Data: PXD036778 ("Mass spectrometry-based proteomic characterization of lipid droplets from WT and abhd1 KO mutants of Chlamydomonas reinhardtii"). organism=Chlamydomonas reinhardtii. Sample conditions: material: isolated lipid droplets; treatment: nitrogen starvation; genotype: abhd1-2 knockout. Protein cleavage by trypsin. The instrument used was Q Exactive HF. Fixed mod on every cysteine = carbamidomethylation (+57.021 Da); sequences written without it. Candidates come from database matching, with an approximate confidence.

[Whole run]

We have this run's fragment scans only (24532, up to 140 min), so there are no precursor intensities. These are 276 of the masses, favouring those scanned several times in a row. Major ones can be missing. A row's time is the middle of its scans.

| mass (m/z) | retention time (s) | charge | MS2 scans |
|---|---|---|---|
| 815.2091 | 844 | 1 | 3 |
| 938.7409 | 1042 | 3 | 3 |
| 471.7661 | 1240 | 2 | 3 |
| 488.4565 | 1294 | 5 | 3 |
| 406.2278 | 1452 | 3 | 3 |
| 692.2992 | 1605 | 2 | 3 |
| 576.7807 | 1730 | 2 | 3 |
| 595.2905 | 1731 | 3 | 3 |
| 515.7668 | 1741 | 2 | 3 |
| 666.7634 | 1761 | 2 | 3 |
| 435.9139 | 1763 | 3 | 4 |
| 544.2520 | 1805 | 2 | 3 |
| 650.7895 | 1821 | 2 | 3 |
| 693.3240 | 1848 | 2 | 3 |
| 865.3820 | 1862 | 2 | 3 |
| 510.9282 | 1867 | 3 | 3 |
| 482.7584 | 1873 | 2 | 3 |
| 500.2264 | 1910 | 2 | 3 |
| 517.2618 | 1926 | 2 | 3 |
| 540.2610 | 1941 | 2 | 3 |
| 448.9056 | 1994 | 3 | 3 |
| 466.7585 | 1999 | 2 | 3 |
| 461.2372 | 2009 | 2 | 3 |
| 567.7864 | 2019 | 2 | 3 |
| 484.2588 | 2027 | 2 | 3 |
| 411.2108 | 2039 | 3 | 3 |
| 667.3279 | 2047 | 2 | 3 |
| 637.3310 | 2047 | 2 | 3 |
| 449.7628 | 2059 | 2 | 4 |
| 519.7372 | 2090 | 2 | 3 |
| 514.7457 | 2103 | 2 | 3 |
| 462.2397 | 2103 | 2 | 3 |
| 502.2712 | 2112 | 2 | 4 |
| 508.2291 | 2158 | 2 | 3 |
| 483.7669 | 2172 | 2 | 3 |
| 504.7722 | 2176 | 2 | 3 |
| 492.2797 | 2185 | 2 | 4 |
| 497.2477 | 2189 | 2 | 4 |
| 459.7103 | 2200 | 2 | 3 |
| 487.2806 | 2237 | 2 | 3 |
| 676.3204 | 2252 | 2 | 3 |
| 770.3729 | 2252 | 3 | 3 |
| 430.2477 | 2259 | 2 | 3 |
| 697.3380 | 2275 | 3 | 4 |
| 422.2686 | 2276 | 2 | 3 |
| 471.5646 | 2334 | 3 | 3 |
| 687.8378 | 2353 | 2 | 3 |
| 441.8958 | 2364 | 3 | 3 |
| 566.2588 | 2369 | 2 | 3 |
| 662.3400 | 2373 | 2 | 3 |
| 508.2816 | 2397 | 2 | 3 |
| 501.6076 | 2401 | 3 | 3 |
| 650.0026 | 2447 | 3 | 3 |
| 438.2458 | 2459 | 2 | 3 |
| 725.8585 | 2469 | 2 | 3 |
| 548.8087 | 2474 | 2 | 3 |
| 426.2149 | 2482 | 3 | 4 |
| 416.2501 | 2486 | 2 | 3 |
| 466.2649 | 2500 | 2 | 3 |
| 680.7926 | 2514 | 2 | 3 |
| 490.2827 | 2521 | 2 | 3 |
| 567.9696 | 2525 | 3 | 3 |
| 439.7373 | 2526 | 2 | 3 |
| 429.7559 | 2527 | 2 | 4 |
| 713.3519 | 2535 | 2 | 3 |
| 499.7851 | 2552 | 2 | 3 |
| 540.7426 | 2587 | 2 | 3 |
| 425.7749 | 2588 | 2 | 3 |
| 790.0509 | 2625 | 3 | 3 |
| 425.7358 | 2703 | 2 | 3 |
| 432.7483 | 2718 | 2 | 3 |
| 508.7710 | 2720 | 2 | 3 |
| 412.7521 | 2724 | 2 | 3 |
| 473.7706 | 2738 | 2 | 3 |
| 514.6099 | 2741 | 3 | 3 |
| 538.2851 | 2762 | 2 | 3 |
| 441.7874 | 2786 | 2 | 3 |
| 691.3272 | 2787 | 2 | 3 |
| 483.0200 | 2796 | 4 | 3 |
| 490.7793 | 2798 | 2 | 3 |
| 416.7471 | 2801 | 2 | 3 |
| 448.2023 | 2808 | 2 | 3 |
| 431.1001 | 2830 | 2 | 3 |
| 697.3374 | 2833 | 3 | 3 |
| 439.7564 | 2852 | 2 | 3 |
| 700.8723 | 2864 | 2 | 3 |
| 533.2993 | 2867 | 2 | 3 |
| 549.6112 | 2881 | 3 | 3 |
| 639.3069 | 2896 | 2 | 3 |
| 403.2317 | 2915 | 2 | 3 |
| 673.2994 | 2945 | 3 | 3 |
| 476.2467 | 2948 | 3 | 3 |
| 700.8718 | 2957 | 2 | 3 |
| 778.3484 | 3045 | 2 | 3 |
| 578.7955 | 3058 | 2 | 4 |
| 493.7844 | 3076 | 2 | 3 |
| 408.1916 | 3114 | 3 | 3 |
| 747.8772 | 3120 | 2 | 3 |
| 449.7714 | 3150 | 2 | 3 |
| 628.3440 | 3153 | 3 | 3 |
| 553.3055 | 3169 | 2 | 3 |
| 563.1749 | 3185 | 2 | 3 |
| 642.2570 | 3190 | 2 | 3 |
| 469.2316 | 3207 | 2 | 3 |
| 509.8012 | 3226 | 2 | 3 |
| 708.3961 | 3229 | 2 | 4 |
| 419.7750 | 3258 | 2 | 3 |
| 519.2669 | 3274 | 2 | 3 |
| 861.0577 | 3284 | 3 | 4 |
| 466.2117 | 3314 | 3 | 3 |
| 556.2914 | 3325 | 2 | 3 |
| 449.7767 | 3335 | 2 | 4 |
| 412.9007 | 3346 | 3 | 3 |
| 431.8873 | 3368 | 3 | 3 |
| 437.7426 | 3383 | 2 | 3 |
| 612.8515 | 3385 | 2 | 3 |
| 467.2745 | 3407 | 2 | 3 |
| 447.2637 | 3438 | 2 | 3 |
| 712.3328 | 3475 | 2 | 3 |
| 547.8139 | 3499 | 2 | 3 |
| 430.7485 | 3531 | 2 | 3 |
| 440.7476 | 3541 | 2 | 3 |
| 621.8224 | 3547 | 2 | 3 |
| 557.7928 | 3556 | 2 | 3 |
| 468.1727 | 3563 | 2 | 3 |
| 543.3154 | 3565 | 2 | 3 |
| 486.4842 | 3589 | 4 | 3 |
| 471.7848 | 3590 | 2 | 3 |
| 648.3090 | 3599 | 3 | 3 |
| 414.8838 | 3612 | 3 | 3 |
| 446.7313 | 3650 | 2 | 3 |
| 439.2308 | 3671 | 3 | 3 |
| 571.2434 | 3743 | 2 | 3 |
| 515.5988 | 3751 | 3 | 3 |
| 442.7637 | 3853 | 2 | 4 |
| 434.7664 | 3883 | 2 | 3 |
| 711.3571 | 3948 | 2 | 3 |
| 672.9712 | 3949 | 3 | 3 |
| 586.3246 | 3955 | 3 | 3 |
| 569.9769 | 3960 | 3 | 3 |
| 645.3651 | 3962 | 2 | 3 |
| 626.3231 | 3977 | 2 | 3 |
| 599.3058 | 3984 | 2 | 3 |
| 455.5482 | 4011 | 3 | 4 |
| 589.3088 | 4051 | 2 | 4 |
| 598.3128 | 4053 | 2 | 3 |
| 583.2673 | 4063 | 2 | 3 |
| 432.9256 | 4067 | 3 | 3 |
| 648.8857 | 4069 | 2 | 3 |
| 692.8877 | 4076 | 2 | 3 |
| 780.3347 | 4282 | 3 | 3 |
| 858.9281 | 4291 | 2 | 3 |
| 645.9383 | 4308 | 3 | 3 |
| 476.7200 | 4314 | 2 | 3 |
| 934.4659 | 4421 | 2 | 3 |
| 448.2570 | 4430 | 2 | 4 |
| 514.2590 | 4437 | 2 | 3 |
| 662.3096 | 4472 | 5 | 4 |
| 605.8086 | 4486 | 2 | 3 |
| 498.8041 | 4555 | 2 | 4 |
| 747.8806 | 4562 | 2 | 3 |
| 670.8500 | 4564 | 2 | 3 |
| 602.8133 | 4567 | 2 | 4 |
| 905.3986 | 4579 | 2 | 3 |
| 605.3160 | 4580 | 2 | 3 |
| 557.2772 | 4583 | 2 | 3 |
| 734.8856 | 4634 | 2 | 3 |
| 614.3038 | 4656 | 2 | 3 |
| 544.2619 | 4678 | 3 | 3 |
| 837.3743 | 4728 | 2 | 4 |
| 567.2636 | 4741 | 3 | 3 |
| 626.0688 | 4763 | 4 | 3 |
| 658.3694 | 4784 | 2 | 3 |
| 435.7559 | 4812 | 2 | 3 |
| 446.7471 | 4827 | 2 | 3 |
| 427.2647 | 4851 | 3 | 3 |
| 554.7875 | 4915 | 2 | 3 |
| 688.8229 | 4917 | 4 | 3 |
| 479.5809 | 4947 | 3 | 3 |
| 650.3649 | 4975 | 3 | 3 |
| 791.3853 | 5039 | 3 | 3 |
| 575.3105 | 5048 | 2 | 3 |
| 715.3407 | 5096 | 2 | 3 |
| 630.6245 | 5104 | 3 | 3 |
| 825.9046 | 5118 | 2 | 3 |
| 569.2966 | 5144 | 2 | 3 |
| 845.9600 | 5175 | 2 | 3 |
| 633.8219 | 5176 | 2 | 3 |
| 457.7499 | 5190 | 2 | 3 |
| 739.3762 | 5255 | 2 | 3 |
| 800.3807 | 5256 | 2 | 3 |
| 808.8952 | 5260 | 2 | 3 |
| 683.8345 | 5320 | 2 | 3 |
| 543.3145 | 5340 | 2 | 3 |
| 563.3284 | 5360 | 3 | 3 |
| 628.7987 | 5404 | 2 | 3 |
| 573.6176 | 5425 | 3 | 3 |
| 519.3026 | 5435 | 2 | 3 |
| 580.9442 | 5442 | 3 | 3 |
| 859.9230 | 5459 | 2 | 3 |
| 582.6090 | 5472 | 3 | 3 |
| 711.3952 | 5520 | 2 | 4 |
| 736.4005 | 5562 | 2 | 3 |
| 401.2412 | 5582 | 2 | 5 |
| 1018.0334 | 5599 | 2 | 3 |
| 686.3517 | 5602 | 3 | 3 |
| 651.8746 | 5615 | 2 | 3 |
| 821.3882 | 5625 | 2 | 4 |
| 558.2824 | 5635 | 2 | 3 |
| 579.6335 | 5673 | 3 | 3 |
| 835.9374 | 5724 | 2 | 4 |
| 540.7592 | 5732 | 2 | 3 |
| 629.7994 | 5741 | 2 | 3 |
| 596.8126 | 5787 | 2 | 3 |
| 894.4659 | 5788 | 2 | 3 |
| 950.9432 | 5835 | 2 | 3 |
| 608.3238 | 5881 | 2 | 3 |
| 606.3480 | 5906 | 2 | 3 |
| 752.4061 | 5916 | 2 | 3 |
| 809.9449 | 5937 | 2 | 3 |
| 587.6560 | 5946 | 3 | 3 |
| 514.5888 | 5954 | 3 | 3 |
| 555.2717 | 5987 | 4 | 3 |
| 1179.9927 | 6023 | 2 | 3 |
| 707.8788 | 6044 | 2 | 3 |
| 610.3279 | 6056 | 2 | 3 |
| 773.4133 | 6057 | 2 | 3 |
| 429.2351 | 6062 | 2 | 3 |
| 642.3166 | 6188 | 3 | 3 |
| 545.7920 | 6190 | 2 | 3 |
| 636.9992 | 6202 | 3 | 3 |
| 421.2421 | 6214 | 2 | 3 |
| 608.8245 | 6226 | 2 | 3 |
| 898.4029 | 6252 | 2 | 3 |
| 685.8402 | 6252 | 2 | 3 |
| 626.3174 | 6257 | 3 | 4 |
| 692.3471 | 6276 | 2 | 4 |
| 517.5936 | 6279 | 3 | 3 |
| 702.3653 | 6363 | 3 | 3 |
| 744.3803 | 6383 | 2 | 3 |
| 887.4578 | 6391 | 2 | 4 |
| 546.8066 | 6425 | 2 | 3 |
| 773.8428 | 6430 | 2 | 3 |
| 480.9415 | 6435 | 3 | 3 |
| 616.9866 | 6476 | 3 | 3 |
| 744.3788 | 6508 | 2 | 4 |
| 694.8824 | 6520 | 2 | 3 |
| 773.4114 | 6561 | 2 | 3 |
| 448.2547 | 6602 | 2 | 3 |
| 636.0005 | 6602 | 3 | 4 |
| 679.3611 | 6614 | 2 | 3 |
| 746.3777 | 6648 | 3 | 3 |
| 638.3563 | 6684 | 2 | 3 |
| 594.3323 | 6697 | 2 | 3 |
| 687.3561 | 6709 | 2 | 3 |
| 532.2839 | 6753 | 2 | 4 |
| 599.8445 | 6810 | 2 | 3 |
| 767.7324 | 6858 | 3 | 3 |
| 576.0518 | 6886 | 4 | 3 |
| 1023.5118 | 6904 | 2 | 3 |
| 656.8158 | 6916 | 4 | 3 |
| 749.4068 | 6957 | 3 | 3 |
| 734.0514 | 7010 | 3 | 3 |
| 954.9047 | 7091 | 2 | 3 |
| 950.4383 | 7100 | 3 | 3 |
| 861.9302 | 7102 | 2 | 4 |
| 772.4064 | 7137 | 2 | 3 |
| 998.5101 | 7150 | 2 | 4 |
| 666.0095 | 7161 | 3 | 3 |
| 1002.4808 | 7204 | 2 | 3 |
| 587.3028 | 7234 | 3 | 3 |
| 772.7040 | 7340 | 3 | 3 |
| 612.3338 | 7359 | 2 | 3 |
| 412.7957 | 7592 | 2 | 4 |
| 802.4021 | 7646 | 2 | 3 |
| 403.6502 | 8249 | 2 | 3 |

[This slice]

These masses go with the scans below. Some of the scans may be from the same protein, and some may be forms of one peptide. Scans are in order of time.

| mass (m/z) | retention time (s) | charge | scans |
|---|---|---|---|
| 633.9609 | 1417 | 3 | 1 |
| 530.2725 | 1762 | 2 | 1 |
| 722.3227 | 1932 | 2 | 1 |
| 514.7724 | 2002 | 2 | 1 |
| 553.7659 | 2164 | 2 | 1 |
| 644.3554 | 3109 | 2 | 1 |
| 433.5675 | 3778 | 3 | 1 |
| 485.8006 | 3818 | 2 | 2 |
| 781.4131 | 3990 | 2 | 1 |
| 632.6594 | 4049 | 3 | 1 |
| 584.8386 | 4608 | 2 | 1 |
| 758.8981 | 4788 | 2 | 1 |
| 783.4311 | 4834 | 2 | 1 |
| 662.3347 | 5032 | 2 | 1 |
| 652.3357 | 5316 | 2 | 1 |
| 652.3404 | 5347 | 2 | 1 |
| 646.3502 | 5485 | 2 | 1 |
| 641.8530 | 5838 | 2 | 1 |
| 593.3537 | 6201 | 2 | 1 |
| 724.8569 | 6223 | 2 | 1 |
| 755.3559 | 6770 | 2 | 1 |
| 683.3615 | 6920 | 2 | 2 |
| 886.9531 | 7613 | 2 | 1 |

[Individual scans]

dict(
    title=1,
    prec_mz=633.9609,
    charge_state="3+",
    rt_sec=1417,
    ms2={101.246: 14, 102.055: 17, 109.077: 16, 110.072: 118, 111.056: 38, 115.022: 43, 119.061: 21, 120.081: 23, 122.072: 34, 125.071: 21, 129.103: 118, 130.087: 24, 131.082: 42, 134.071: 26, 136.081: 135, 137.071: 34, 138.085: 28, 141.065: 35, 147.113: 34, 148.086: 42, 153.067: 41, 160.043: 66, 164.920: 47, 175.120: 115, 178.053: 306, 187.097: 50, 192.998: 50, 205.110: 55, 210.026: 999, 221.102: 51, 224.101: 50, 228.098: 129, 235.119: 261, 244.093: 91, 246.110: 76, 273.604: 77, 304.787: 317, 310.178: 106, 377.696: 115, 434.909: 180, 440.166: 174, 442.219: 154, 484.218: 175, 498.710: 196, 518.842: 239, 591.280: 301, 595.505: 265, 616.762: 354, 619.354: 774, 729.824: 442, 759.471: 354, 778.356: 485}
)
Fragment annotation: 175.120 is y1; 619.354 is y6; 310.178 is y6²⁺; 729.824 is y13²⁺; 778.356 is y14²⁺; 246.110 is b3; 141.065 is b2-H2O; 228.098 is b3-H2O; 131.082 is a2; 102.055 is imm. E; 110.072 is imm. H
Possible identities:
* SASVPHEDEDDVSGKATR | 90%

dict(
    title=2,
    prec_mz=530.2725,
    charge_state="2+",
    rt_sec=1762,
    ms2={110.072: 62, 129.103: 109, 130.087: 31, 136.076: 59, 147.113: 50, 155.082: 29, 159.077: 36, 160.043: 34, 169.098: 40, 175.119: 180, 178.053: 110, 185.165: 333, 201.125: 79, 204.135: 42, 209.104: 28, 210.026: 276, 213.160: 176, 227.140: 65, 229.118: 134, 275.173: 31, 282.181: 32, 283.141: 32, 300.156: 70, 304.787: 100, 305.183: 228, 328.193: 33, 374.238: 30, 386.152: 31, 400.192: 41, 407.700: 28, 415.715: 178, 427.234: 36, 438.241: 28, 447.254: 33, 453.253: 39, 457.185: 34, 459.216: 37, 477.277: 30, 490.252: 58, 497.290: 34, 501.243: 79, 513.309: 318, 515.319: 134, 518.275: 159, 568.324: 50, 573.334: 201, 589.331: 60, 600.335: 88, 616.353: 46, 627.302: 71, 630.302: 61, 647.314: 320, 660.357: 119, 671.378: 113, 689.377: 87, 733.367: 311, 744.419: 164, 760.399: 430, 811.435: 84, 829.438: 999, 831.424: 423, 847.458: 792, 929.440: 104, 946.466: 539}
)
Fragment annotation: 175.119 is y1; 518.275 is y4; 647.314 is y5; 760.399 is y6; 831.424 is y7; 946.466 is y8; 229.118 is b2; 300.156 is b3; 400.192 is y3-NH3; 501.243 is y4-NH3; 407.700 is y7-NH3²⁺; 929.440 is y8-NH3; 201.125 is a2
Possible identities:
* IDALETNQR | 99%

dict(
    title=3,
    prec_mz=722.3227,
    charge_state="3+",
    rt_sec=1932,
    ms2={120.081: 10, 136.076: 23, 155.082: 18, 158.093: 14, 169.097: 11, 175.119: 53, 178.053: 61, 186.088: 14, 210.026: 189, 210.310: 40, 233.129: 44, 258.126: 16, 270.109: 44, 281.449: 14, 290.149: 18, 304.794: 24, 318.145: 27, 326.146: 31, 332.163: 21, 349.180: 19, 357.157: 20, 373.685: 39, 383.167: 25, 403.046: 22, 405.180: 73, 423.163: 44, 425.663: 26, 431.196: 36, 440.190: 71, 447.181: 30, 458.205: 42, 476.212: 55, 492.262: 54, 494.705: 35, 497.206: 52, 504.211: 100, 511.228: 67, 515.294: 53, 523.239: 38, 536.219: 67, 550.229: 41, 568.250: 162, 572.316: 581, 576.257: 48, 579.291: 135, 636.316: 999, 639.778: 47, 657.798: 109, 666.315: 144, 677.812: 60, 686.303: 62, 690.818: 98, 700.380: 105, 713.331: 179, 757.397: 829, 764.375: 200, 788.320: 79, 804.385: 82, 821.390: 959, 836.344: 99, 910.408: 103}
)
Fragment annotation: 175.119 is y1; 492.262 is y4; 579.291 is y5; 290.149 is y5²⁺; 636.316 is y6; 764.375 is y7; 821.390 is y8; 666.315 is y15²⁺; 270.109 is b3; 504.211 is b5; 158.093 is y1-NH3; 515.294 is y5-CH4SO; 572.316 is y6-CH4SO; 700.380 is y7-CH4SO; 373.685 is y7-H2O²⁺; 757.397 is y8-CH4SO; 657.798 is y15-NH3²⁺; 686.303 is y16-NH3²⁺; 476.212 is a5; 155.082 is internal GP; 186.088 is internal NA; 318.145 is internal GPY; 326.146 is internal PGGGG; 332.163 is internal PYA; 405.180 is internal SAM(ox)V; 440.190 is internal PGGGGN; 136.076 is imm. Y
Possible identities:
* DGPYASNAGPGGGGNAGQGSAM(ox)VR with an M+1 precursor | 90%

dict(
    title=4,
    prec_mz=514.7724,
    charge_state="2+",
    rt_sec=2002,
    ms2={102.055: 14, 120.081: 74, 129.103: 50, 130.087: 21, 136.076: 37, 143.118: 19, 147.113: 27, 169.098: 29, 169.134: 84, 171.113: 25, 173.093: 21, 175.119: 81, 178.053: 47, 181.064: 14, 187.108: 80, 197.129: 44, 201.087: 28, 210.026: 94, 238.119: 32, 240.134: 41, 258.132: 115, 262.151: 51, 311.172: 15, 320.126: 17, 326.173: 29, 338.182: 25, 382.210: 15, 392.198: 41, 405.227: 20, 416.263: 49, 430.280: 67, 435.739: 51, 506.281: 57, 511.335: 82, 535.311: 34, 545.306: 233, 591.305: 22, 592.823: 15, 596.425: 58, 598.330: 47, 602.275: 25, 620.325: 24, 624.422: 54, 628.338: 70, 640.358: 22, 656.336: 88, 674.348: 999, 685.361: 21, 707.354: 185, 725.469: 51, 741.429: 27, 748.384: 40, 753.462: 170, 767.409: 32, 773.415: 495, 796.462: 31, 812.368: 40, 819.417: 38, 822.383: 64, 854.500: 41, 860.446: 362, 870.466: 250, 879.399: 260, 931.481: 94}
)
Fragment annotation: 175.119 is y1; 416.263 is y4; 545.306 is y5; 674.348 is y6; 773.415 is y7; 870.466 is y8; 435.739 is y8²⁺; 656.336 is y6-H2O; 238.119 is b3-H2O; 143.118 is internal VA-CO; 169.134 is internal PV-CO; 171.113 is internal VA; 197.129 is internal PV; 326.173 is internal PVE; 102.055 is imm. E
Possible identities:
* GTPVEEVAAR | 99%

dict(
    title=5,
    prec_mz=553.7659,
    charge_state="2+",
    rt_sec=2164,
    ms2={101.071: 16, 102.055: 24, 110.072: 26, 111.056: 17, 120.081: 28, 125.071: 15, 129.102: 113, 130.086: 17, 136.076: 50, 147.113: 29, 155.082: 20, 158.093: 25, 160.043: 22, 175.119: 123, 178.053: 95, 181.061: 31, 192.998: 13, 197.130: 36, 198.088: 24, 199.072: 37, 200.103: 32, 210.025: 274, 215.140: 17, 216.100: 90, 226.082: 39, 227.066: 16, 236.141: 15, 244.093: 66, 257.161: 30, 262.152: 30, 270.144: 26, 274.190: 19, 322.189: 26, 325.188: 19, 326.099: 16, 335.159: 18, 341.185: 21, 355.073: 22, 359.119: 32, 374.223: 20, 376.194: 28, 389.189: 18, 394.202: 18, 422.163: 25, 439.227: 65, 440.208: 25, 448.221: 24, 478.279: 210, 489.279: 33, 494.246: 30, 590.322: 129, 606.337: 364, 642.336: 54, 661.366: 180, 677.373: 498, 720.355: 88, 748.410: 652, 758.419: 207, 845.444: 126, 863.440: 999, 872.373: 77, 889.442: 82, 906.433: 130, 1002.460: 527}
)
Fragment annotation: 175.119 is y1; 274.190 is y2; 478.279 is y4; 606.337 is y5; 677.373 is y6; 748.410 is y7; 863.440 is y8; 244.093 is b2; 359.119 is b3; 158.093 is y1-NH3; 257.161 is y2-NH3; 226.082 is b2-H2O; 227.066 is b2-NH3; 216.100 is a2; 200.103 is internal AQ; 101.071 is imm. Q; 102.055 is imm. E; 120.081 is imm. F
Possible identities:
* NEDAAQGFVR | 99%

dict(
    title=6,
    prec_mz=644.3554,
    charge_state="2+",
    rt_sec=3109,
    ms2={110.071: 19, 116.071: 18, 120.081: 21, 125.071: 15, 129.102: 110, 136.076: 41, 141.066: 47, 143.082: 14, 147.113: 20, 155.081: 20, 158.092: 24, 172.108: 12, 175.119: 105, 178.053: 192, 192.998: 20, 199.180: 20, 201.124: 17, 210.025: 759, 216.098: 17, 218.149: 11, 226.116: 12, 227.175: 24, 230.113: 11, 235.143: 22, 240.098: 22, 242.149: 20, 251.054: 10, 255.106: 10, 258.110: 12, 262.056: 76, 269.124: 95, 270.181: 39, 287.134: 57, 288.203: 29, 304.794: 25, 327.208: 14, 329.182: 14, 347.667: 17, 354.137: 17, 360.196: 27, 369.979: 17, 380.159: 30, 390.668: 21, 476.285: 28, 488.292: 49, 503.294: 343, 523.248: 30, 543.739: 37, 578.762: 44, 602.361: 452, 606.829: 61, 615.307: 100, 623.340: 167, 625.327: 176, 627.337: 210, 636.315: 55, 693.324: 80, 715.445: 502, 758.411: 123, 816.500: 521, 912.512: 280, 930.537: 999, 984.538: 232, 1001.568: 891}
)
Fragment annotation: 175.119 is y1; 288.203 is y2; 503.294 is y4; 602.361 is y5; 715.445 is y6; 816.500 is y7; 930.537 is y8; 1001.568 is y9; 287.134 is b3; 158.092 is y1-NH3; 984.538 is y9-NH3; 141.066 is b2-H2O; 269.124 is b3-H2O; 201.124 is internal VT; 216.098 is internal NT; 230.113 is internal TQ; 329.182 is internal NTL
Possible identities:
* GTQANTLVTNIR | 99%

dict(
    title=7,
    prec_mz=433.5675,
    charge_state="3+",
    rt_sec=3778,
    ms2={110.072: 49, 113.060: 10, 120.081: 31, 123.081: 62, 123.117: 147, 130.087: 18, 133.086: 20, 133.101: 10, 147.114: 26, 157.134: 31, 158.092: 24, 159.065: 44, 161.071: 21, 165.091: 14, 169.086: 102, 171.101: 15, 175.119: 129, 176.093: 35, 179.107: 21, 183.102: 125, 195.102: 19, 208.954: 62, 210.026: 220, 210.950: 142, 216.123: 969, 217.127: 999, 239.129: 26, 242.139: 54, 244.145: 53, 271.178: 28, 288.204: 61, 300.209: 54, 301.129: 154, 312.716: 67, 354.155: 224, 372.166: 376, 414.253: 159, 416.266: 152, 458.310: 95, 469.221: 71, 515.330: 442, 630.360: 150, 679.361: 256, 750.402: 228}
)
Fragment annotation: 175.119 is y1; 288.204 is y2; 458.310 is y4; 515.330 is y5; 630.360 is y6; 301.129 is b2; 372.166 is b3; 469.221 is b4; 158.092 is y1-NH3; 271.178 is y2-NH3; 354.155 is b3-H2O; 110.072 is imm. H
Possible identities:
* HYAPLSDGGILR | 99%

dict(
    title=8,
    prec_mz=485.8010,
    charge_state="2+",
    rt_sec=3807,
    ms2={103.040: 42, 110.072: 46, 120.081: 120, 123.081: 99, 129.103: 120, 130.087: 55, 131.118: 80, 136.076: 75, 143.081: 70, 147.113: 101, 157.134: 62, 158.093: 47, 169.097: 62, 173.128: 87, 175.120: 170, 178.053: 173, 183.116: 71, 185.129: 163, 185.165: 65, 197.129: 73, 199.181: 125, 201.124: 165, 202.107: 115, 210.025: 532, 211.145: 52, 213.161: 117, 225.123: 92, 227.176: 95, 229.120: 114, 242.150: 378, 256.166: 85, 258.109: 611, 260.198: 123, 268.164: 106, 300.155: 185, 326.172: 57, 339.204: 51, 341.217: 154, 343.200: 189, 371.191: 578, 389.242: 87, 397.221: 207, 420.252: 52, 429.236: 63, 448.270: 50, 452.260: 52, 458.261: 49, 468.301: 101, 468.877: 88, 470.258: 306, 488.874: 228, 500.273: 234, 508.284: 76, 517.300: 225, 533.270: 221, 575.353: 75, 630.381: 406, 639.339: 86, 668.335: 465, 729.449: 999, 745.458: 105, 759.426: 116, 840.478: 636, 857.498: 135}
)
Fragment annotation: 147.113 is y1; 260.198 is y2; 389.242 is y3; 517.300 is y4; 630.381 is y5; 729.449 is y6; 857.498 is y7; 242.150 is b2; 341.217 is b3; 129.103 is y1-H2O; 130.087 is y1-NH3; 500.273 is y4-NH3; 840.478 is y7-NH3; 420.252 is y7-H2O²⁺; 225.123 is b2-NH3; 371.191 is internal IQE; 470.258 is internal VIQE
Possible identities:
* IQVIQELK | 99%

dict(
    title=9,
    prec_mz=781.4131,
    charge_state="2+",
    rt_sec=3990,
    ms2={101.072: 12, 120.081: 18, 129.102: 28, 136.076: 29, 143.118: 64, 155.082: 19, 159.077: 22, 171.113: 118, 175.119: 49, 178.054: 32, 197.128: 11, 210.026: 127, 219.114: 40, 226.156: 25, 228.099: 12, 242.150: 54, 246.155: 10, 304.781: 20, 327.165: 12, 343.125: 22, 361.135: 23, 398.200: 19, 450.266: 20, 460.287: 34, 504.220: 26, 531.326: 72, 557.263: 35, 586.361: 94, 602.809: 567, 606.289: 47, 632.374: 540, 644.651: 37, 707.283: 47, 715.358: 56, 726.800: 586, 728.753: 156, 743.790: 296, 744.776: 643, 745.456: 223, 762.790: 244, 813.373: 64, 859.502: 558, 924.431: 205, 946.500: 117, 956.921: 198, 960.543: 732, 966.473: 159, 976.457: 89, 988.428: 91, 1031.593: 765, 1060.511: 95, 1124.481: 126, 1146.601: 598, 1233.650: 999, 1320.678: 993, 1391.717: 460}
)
Fragment annotation: 175.119 is y1; 246.155 is y2; 460.287 is y4; 531.326 is y5; 632.374 is y6; 745.456 is y7; 859.502 is y8; 960.543 is y9; 1031.593 is y10; 1146.601 is y11; 1233.650 is y12; 1320.678 is y13; 1391.717 is y14; 171.113 is b2; 242.150 is b3; 398.200 is b5-H2O; 143.118 is a2; 159.077 is internal AS; 361.135 is internal ASSD
Possible identities:
* AVASSDATNITATIAR | 99%

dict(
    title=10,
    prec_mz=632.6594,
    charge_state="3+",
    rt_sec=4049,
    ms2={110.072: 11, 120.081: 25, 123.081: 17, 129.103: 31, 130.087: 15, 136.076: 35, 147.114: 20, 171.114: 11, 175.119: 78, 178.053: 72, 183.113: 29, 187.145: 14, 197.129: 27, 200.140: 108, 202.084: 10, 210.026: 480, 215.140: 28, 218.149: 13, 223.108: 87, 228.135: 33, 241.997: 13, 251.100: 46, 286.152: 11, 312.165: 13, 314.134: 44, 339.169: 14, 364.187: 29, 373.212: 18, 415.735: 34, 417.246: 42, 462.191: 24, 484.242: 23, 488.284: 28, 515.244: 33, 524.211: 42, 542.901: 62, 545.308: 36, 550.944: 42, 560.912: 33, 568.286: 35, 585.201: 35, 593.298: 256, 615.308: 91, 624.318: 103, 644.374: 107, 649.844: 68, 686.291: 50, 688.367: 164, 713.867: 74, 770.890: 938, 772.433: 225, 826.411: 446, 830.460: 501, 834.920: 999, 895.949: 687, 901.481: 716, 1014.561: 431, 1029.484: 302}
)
Fragment annotation: 175.119 is y1; 417.246 is y3; 488.284 is y4; 688.367 is y6; 1029.484 is y9; 515.244 is y9²⁺; 593.298 is y10²⁺; 649.844 is y11²⁺; 713.867 is y12²⁺; 770.890 is y13²⁺; 834.920 is y14²⁺; 228.135 is b2; 286.152 is y2-H2O; 826.411 is y14-NH3²⁺; 339.169 is b3-NH3; 200.140 is a2
Possible identities:
* NLQNQLRPEDAEALER | 99%
Probably co-isolated: SYIEQVQLER/2 at m/z 632.83, with 364.187 is b3; 545.308 is y4; 644.374 is y5; 772.433 is y6; 901.481 is y7; 1014.561 is y8

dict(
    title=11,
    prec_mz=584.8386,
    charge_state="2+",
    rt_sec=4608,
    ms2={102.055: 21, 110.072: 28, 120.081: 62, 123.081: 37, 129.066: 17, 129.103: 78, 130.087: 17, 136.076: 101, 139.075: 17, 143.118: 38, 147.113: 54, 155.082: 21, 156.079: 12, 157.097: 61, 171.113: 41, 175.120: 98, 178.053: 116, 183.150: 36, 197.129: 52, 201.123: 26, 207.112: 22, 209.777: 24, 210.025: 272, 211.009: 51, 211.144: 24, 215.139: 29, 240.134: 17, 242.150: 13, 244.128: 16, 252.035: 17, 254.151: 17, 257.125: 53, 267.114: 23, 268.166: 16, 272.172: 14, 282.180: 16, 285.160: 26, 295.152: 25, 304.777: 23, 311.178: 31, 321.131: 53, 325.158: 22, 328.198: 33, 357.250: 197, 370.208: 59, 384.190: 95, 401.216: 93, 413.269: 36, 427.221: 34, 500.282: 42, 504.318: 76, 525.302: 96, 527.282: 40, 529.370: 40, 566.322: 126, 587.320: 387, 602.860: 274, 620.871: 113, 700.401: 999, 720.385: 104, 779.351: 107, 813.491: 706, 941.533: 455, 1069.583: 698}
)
Fragment annotation: 175.120 is y1; 401.216 is y3; 500.282 is y4; 587.320 is y5; 700.401 is y6; 813.491 is y7; 941.533 is y9; 1069.583 is y11; 157.097 is b2; 285.160 is b4; 384.190 is y3-NH3; 129.103 is a2; 129.066 is internal GA; 197.129 is internal VP; 201.123 is internal LS; 242.150 is internal GAL; 257.125 is internal GAGA; 102.055 is imm. E
Possible identities:
* VGAGALLSVPER | 99%

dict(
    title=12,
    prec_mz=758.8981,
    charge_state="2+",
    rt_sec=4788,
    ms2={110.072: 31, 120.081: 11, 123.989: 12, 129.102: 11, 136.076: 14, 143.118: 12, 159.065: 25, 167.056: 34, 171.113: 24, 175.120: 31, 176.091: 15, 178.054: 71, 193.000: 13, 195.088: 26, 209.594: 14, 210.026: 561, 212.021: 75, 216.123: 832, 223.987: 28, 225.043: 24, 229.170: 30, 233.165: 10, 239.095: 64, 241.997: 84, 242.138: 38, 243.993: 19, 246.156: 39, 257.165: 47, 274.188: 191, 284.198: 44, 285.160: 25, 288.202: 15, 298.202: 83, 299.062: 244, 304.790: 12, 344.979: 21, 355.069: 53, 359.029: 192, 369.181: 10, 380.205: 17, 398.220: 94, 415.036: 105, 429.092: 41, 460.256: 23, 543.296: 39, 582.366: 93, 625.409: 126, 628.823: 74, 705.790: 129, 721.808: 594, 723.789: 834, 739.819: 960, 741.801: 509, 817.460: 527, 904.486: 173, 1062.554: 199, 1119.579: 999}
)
Fragment annotation: 175.120 is y1; 274.188 is y2; 543.296 is y5; 904.486 is y8; 1062.554 is y10; 1119.579 is y11; 628.823 is y12²⁺; 398.220 is b3; 257.165 is y2-NH3; 380.205 is b3-H2O; 233.165 is a2; 110.072 is imm. H; 120.081 is imm. F
Possible identities:
* FIHGSATLFPGDVR | 99%

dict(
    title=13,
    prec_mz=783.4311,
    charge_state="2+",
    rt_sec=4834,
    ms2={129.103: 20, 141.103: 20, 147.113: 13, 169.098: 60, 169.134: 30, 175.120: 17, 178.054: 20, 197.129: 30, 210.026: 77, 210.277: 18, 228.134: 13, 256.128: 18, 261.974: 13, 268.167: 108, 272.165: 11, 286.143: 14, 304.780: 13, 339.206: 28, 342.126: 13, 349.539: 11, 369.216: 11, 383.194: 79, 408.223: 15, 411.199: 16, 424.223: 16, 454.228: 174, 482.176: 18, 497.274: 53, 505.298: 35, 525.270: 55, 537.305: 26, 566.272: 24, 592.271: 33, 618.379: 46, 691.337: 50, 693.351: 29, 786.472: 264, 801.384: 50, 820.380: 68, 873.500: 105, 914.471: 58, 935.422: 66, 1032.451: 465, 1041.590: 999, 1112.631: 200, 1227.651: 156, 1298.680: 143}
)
Fragment annotation: 147.113 is y1; 505.298 is y5; 618.379 is y6; 786.472 is y8; 873.500 is y9; 1041.590 is y11; 1112.631 is y12; 1227.651 is y13; 1298.680 is y14; 169.098 is b2; 268.167 is b3; 339.206 is b4; 454.228 is b5; 525.270 is b6; 693.351 is b8; 129.103 is y1-H2O; 141.103 is a2; 497.274 is a6; 169.134 is internal PV-CO; 197.129 is internal PV; 256.128 is internal PAS; 369.216 is internal SPAL; 383.194 is internal PVAD; 537.305 is internal PASPAL
Possible identities:
* APVADAPASPALSALSK | 99%

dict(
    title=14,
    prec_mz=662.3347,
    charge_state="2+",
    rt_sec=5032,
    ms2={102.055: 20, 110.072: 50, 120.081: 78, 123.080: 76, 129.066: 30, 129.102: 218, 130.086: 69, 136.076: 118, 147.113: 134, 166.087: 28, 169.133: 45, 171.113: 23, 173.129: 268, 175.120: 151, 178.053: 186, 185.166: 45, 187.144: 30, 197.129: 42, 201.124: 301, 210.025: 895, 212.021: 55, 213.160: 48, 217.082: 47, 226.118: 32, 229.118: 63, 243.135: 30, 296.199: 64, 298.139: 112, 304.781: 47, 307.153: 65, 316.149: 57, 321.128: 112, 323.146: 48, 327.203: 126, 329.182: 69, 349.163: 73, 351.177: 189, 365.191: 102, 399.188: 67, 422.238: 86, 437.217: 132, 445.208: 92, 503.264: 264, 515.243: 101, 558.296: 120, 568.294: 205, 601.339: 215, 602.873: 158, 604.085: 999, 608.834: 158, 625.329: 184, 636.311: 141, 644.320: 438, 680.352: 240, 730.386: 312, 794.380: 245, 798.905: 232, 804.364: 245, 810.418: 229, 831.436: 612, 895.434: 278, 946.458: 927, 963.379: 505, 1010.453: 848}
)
Fragment annotation: 147.113 is y1; 680.352 is y5; 794.380 is y6; 895.434 is y7; 1010.453 is y8; 201.124 is b2; 644.320 is b6; 129.102 is y1-H2O; 130.086 is y1-NH3; 503.264 is y4-CH4SO; 730.386 is y6-CH4SO; 831.436 is y7-CH4SO; 946.458 is y8-CH4SO; 296.199 is b3-H2O; 173.129 is a2; 298.139 is internal SLD-H2O; 316.149 is internal SLD; 329.182 is internal TNL
Possible identities:
* ISLDTNLCM(ox)IK | 99%

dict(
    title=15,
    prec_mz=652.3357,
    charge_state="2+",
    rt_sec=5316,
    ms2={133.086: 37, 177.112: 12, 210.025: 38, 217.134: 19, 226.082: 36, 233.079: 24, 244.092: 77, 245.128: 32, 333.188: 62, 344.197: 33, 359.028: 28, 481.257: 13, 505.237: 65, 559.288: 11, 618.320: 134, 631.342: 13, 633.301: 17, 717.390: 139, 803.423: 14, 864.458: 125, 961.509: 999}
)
Fragment annotation: 333.188 is y3; 505.237 is y5; 618.320 is y6; 717.390 is y7; 864.458 is y8; 961.509 is y9; 481.257 is y9²⁺; 244.092 is b2; 226.082 is b2-H2O; 217.134 is internal PF-CO; 245.128 is internal PF; 344.197 is internal VPF
Possible identities:
* ENVPFVLGDTGR | 99%

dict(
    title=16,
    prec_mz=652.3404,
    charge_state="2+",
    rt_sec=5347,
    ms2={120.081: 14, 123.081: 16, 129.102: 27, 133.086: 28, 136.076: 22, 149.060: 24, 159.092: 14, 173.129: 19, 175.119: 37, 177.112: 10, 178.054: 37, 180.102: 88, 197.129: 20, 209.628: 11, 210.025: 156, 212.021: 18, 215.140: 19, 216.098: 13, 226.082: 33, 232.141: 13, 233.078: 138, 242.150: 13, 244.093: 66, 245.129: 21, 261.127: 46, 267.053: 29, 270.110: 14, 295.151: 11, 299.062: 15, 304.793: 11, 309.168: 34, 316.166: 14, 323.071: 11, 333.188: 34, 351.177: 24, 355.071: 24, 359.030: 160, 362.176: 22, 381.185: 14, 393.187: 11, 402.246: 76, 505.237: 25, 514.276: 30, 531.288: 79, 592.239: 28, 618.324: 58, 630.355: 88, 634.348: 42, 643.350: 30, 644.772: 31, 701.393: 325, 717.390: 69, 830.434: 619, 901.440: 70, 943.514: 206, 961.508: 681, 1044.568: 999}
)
Same precursor as scan 15. Recurring here: that scan's b2, y3, y5, y6, y7 and y9.
Fragment annotation: 175.119 is y1; 232.141 is y2; 333.188 is y3; 505.237 is y5; 618.324 is y6; 717.390 is y7; 961.508 is y9; 244.093 is b2; 226.082 is b2-H2O; 216.098 is a2; 120.081 is imm. F
Possible identities:
* ENVPFVLGDTGR | 90%

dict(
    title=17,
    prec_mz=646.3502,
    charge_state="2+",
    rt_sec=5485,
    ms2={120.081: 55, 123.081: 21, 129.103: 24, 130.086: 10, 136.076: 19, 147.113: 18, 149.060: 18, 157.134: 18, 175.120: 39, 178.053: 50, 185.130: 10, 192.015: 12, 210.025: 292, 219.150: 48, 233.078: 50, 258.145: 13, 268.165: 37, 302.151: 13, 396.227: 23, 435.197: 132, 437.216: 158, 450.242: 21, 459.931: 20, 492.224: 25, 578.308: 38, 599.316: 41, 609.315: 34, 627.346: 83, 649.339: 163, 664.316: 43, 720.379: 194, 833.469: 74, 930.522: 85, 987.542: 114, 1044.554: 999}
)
Fragment annotation: 175.120 is y1; 450.242 is y4; 578.308 is y5; 649.339 is y6; 720.379 is y7; 833.469 is y8; 930.522 is y9; 987.542 is y10; 1044.554 is y11; 219.150 is a2; 157.134 is internal LA-CO; 185.130 is internal LA; 268.165 is internal GPL; 120.081 is imm. F
Possible identities:
* VFGGPLAAQGAFR with an M+1 precursor | 99%

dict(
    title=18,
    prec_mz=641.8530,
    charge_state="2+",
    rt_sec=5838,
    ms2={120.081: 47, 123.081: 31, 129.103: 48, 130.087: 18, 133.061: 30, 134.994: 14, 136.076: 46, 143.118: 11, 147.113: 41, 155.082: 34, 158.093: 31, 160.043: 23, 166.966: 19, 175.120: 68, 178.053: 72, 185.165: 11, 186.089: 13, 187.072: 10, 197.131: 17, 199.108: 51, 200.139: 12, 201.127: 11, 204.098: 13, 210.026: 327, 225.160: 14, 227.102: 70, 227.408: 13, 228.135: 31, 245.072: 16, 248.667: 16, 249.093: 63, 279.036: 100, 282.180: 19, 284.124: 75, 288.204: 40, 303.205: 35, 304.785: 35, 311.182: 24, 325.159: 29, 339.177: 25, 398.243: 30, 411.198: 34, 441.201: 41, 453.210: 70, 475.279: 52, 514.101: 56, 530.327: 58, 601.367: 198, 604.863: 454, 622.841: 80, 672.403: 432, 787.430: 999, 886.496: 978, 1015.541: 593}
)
Fragment annotation: 175.120 is y1; 288.204 is y2; 530.327 is y4; 601.367 is y5; 672.403 is y6; 787.430 is y7; 886.496 is y8; 1015.541 is y9; 158.093 is y1-NH3; 143.118 is a2; 155.082 is internal GP; 187.072 is internal DA; 199.108 is internal PE-CO; 227.102 is internal PE; 284.124 is internal GPE; 441.201 is internal PEVD
Possible identities:
* LGPEVDAALELR | 99%

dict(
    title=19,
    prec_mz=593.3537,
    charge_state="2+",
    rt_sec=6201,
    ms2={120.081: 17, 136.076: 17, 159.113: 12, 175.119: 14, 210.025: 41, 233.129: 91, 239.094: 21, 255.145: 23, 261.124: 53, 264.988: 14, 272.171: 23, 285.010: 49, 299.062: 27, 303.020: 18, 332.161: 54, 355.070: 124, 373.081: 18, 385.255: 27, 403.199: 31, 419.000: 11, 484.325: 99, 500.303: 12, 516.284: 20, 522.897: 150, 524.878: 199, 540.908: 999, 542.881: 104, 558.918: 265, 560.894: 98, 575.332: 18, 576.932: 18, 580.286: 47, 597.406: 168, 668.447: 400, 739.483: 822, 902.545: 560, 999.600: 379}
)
Fragment annotation: 175.119 is y1; 272.171 is y2; 385.255 is y3; 484.325 is y4; 597.406 is y5; 668.447 is y6; 739.483 is y7; 902.545 is y8; 999.600 is y9; 500.303 is y9²⁺; 255.145 is y2-NH3; 159.113 is a2; 233.129 is internal PY-CO; 261.124 is internal PY; 332.161 is internal PYA; 403.199 is internal PYAA; 516.284 is internal PYAAL; 136.076 is imm. Y
Possible identities:
* VSPYAALVLPR | 99%

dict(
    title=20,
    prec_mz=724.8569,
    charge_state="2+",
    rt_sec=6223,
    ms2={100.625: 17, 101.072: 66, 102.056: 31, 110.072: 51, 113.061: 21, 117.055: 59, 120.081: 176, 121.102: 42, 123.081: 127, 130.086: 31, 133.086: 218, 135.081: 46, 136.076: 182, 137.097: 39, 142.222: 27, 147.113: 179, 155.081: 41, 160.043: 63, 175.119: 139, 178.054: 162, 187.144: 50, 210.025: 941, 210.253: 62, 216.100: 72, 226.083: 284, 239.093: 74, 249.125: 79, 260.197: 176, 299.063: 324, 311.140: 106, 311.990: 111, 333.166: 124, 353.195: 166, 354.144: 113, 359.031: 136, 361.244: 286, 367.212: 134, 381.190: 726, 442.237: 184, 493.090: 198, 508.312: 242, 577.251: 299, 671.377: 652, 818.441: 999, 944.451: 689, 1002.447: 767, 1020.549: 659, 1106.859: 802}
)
Fragment annotation: 147.113 is y1; 260.197 is y2; 361.244 is y3; 508.312 is y4; 671.377 is y5; 818.441 is y6; 130.086 is y1-NH3; 226.083 is b2-H2O; 354.144 is b3-H2O; 102.056 is a1; 216.100 is a2; 101.072 is imm. Q; 120.081 is imm. F; 136.076 is imm. Y
Possible identities:
* ENQGTTFYFTLK | 99%

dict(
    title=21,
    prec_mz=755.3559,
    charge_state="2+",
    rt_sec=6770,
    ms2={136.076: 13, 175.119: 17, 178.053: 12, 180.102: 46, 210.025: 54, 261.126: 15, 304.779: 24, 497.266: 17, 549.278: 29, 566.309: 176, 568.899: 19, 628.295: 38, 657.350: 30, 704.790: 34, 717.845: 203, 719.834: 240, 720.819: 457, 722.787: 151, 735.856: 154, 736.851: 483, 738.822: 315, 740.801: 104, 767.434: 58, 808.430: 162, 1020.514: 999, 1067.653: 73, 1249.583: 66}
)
Fragment annotation: 175.119 is y1; 566.309 is y4; 808.430 is y6; 1020.514 is y8; 1249.583 is y10; 261.126 is b2; 549.278 is y4-NH3
Possible identities:
* LM(ox)NDPDLEPFFR | 90%

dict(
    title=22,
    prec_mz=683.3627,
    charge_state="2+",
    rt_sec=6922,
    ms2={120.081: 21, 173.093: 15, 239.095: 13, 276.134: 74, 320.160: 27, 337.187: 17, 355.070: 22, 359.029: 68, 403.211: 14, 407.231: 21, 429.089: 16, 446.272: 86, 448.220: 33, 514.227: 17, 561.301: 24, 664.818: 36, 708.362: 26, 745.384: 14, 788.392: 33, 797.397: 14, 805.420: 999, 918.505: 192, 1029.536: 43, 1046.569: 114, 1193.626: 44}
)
Fragment annotation: 446.272 is y4; 708.362 is y6; 403.211 is y7²⁺; 918.505 is y8; 1046.569 is y9; 1193.626 is y10; 173.093 is b2; 320.160 is b3; 448.220 is b4; 561.301 is b5; 805.420 is b7; 1029.536 is y9-NH3; 788.392 is b7-NH3; 276.134 is internal FQ; 120.081 is imm. F
Possible identities:
* TAFQIPFDATVR | 99%

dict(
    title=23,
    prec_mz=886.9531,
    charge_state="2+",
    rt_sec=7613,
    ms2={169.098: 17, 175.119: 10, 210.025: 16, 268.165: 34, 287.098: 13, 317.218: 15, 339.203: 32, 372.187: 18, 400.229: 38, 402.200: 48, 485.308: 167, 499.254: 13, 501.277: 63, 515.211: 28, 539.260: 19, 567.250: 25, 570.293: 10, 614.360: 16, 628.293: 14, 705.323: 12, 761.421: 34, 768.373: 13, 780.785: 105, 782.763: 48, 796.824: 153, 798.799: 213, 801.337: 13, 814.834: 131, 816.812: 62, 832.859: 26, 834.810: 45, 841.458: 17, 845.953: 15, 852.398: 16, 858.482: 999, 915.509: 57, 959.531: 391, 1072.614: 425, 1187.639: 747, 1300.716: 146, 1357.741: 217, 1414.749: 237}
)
Fragment annotation: 175.119 is y1; 400.229 is y4; 501.277 is y5; 614.360 is y6; 761.421 is y7; 858.482 is y8; 959.531 is y9; 1072.614 is y10; 1187.639 is y11; 1300.716 is y12; 1357.741 is y13; 1414.749 is y14; 841.458 is y8-NH3; 567.250 is b8-H2O; 169.098 is internal PA; 287.098 is internal N(deam)GGG
Possible identities:
* GGAN(deam)GGGLDLTPFLTGPAR with an M+1 precursor | 90%

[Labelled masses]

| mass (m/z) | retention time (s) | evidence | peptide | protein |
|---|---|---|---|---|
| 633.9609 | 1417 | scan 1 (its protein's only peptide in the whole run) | SASVPHEDEDDVSGKATR | Uncharacterized protein (A0A2K3CXH2) (rests on one peptide) |
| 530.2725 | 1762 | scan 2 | IDALETNQR | histidine kinase (A0A2K3E007) |
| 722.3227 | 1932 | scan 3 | DGPYASNAGPGGGGNAGQGSAM(ox)VR with an M+1 precursor | histidine kinase (A0A2K3E007) |
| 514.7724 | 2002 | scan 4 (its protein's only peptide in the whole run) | GTPVEEVAAR | sphinganine-1-phosphate aldolase (A0A2K3DVY2) (rests on one peptide) |
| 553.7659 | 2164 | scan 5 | NEDAAQGFVR | SPX domain-containing protein (A0A2K3DF66) |
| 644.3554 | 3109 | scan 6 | GTQANTLVTNIR | Elongation factor Tu, chloroplastic (A8JHX9) |
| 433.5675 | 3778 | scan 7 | HYAPLSDGGILR | Peptidase M20 dimerisation domain-containing protein (A8IKB4) |
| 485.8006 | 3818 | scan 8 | IQVIQELK | histidine kinase (A0A2K3E007) |
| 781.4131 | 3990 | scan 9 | AVASSDATNITATIAR | Acyl-CoA dehydrogenase (A0A2K3CVE5) |
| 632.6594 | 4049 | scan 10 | NLQNQLRPEDAEALER | C3H1-type domain-containing protein (A0A2K3DVB8) |
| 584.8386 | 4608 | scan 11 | VGAGALLSVPER | Uncharacterized protein (A8J311) |
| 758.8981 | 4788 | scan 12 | FIHGSATLFPGDVR | SPX domain-containing protein (A0A2K3DF66) |
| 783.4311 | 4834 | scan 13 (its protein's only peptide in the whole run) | APVADAPASPALSALSK | Serpin domain-containing protein (A0A2K3CV60) (rests on one peptide) |
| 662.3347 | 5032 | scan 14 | ISLDTNLCM(ox)IK | SPX domain-containing protein (A0A2K3DF66) |
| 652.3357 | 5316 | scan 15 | ENVPFVLGDTGR | histidine kinase (A0A2K3E007) |
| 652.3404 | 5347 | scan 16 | ENVPFVLGDTGR | histidine kinase (A0A2K3E007) |
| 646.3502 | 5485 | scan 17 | VFGGPLAAQGAFR with an M+1 precursor | Acyl-CoA dehydrogenase (A0A2K3CVE5) |
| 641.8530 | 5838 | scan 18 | LGPEVDAALELR | C3H1-type domain-containing protein (A0A2K3DVB8) |
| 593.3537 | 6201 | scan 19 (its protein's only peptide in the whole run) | VSPYAALVLPR | Uncharacterized protein (A0A2K3CMS5) (rests on one peptide) |
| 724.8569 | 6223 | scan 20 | ENQGTTFYFTLK | histidine kinase (A0A2K3E007) |
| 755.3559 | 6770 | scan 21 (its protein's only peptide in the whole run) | LM(ox)NDPDLEPFFR | THB4 (rests on one peptide) |
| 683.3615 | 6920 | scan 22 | TAFQIPFDATVR | SPX domain-containing protein (A0A2K3DF66) |
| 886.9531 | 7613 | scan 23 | GGAN(deam)GGGLDLTPFLTGPAR with an M+1 precursor | histidine kinase (A0A2K3E007) |

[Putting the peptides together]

- Scans 2, 3, 8, 15, 16, 20 and 23: 6 peptides of histidine kinase (CHLRE_02g074150v5, A0A2K3E007). These scans cover residues 15-23, 316-323, 434-445, 538-549, 704-727 and 928-946 of its 1501 residues.
- Scans 5, 12, 14 and 22: 4 peptides of SPX domain-containing protein (CHLRE_09g402775v5, A0A2K3DF66). These scans cover residues 193-202, 372-394 and 464-477 of its 778 residues.
- Scans 9 and 17: 2 peptides of Acyl-CoA dehydrogenase (CHLRE_16g675850v5, A0A2K3CVE5). These scans cover residues 687-702 and 836-848 of its 979 residues.
- Scans 10 and 18: 2 peptides of C3H1-type domain-containing protein (CHLRE_03g145407v5, A0A2K3DVB8). These scans cover residues 749-760 and 990-1005 of its 2139 residues.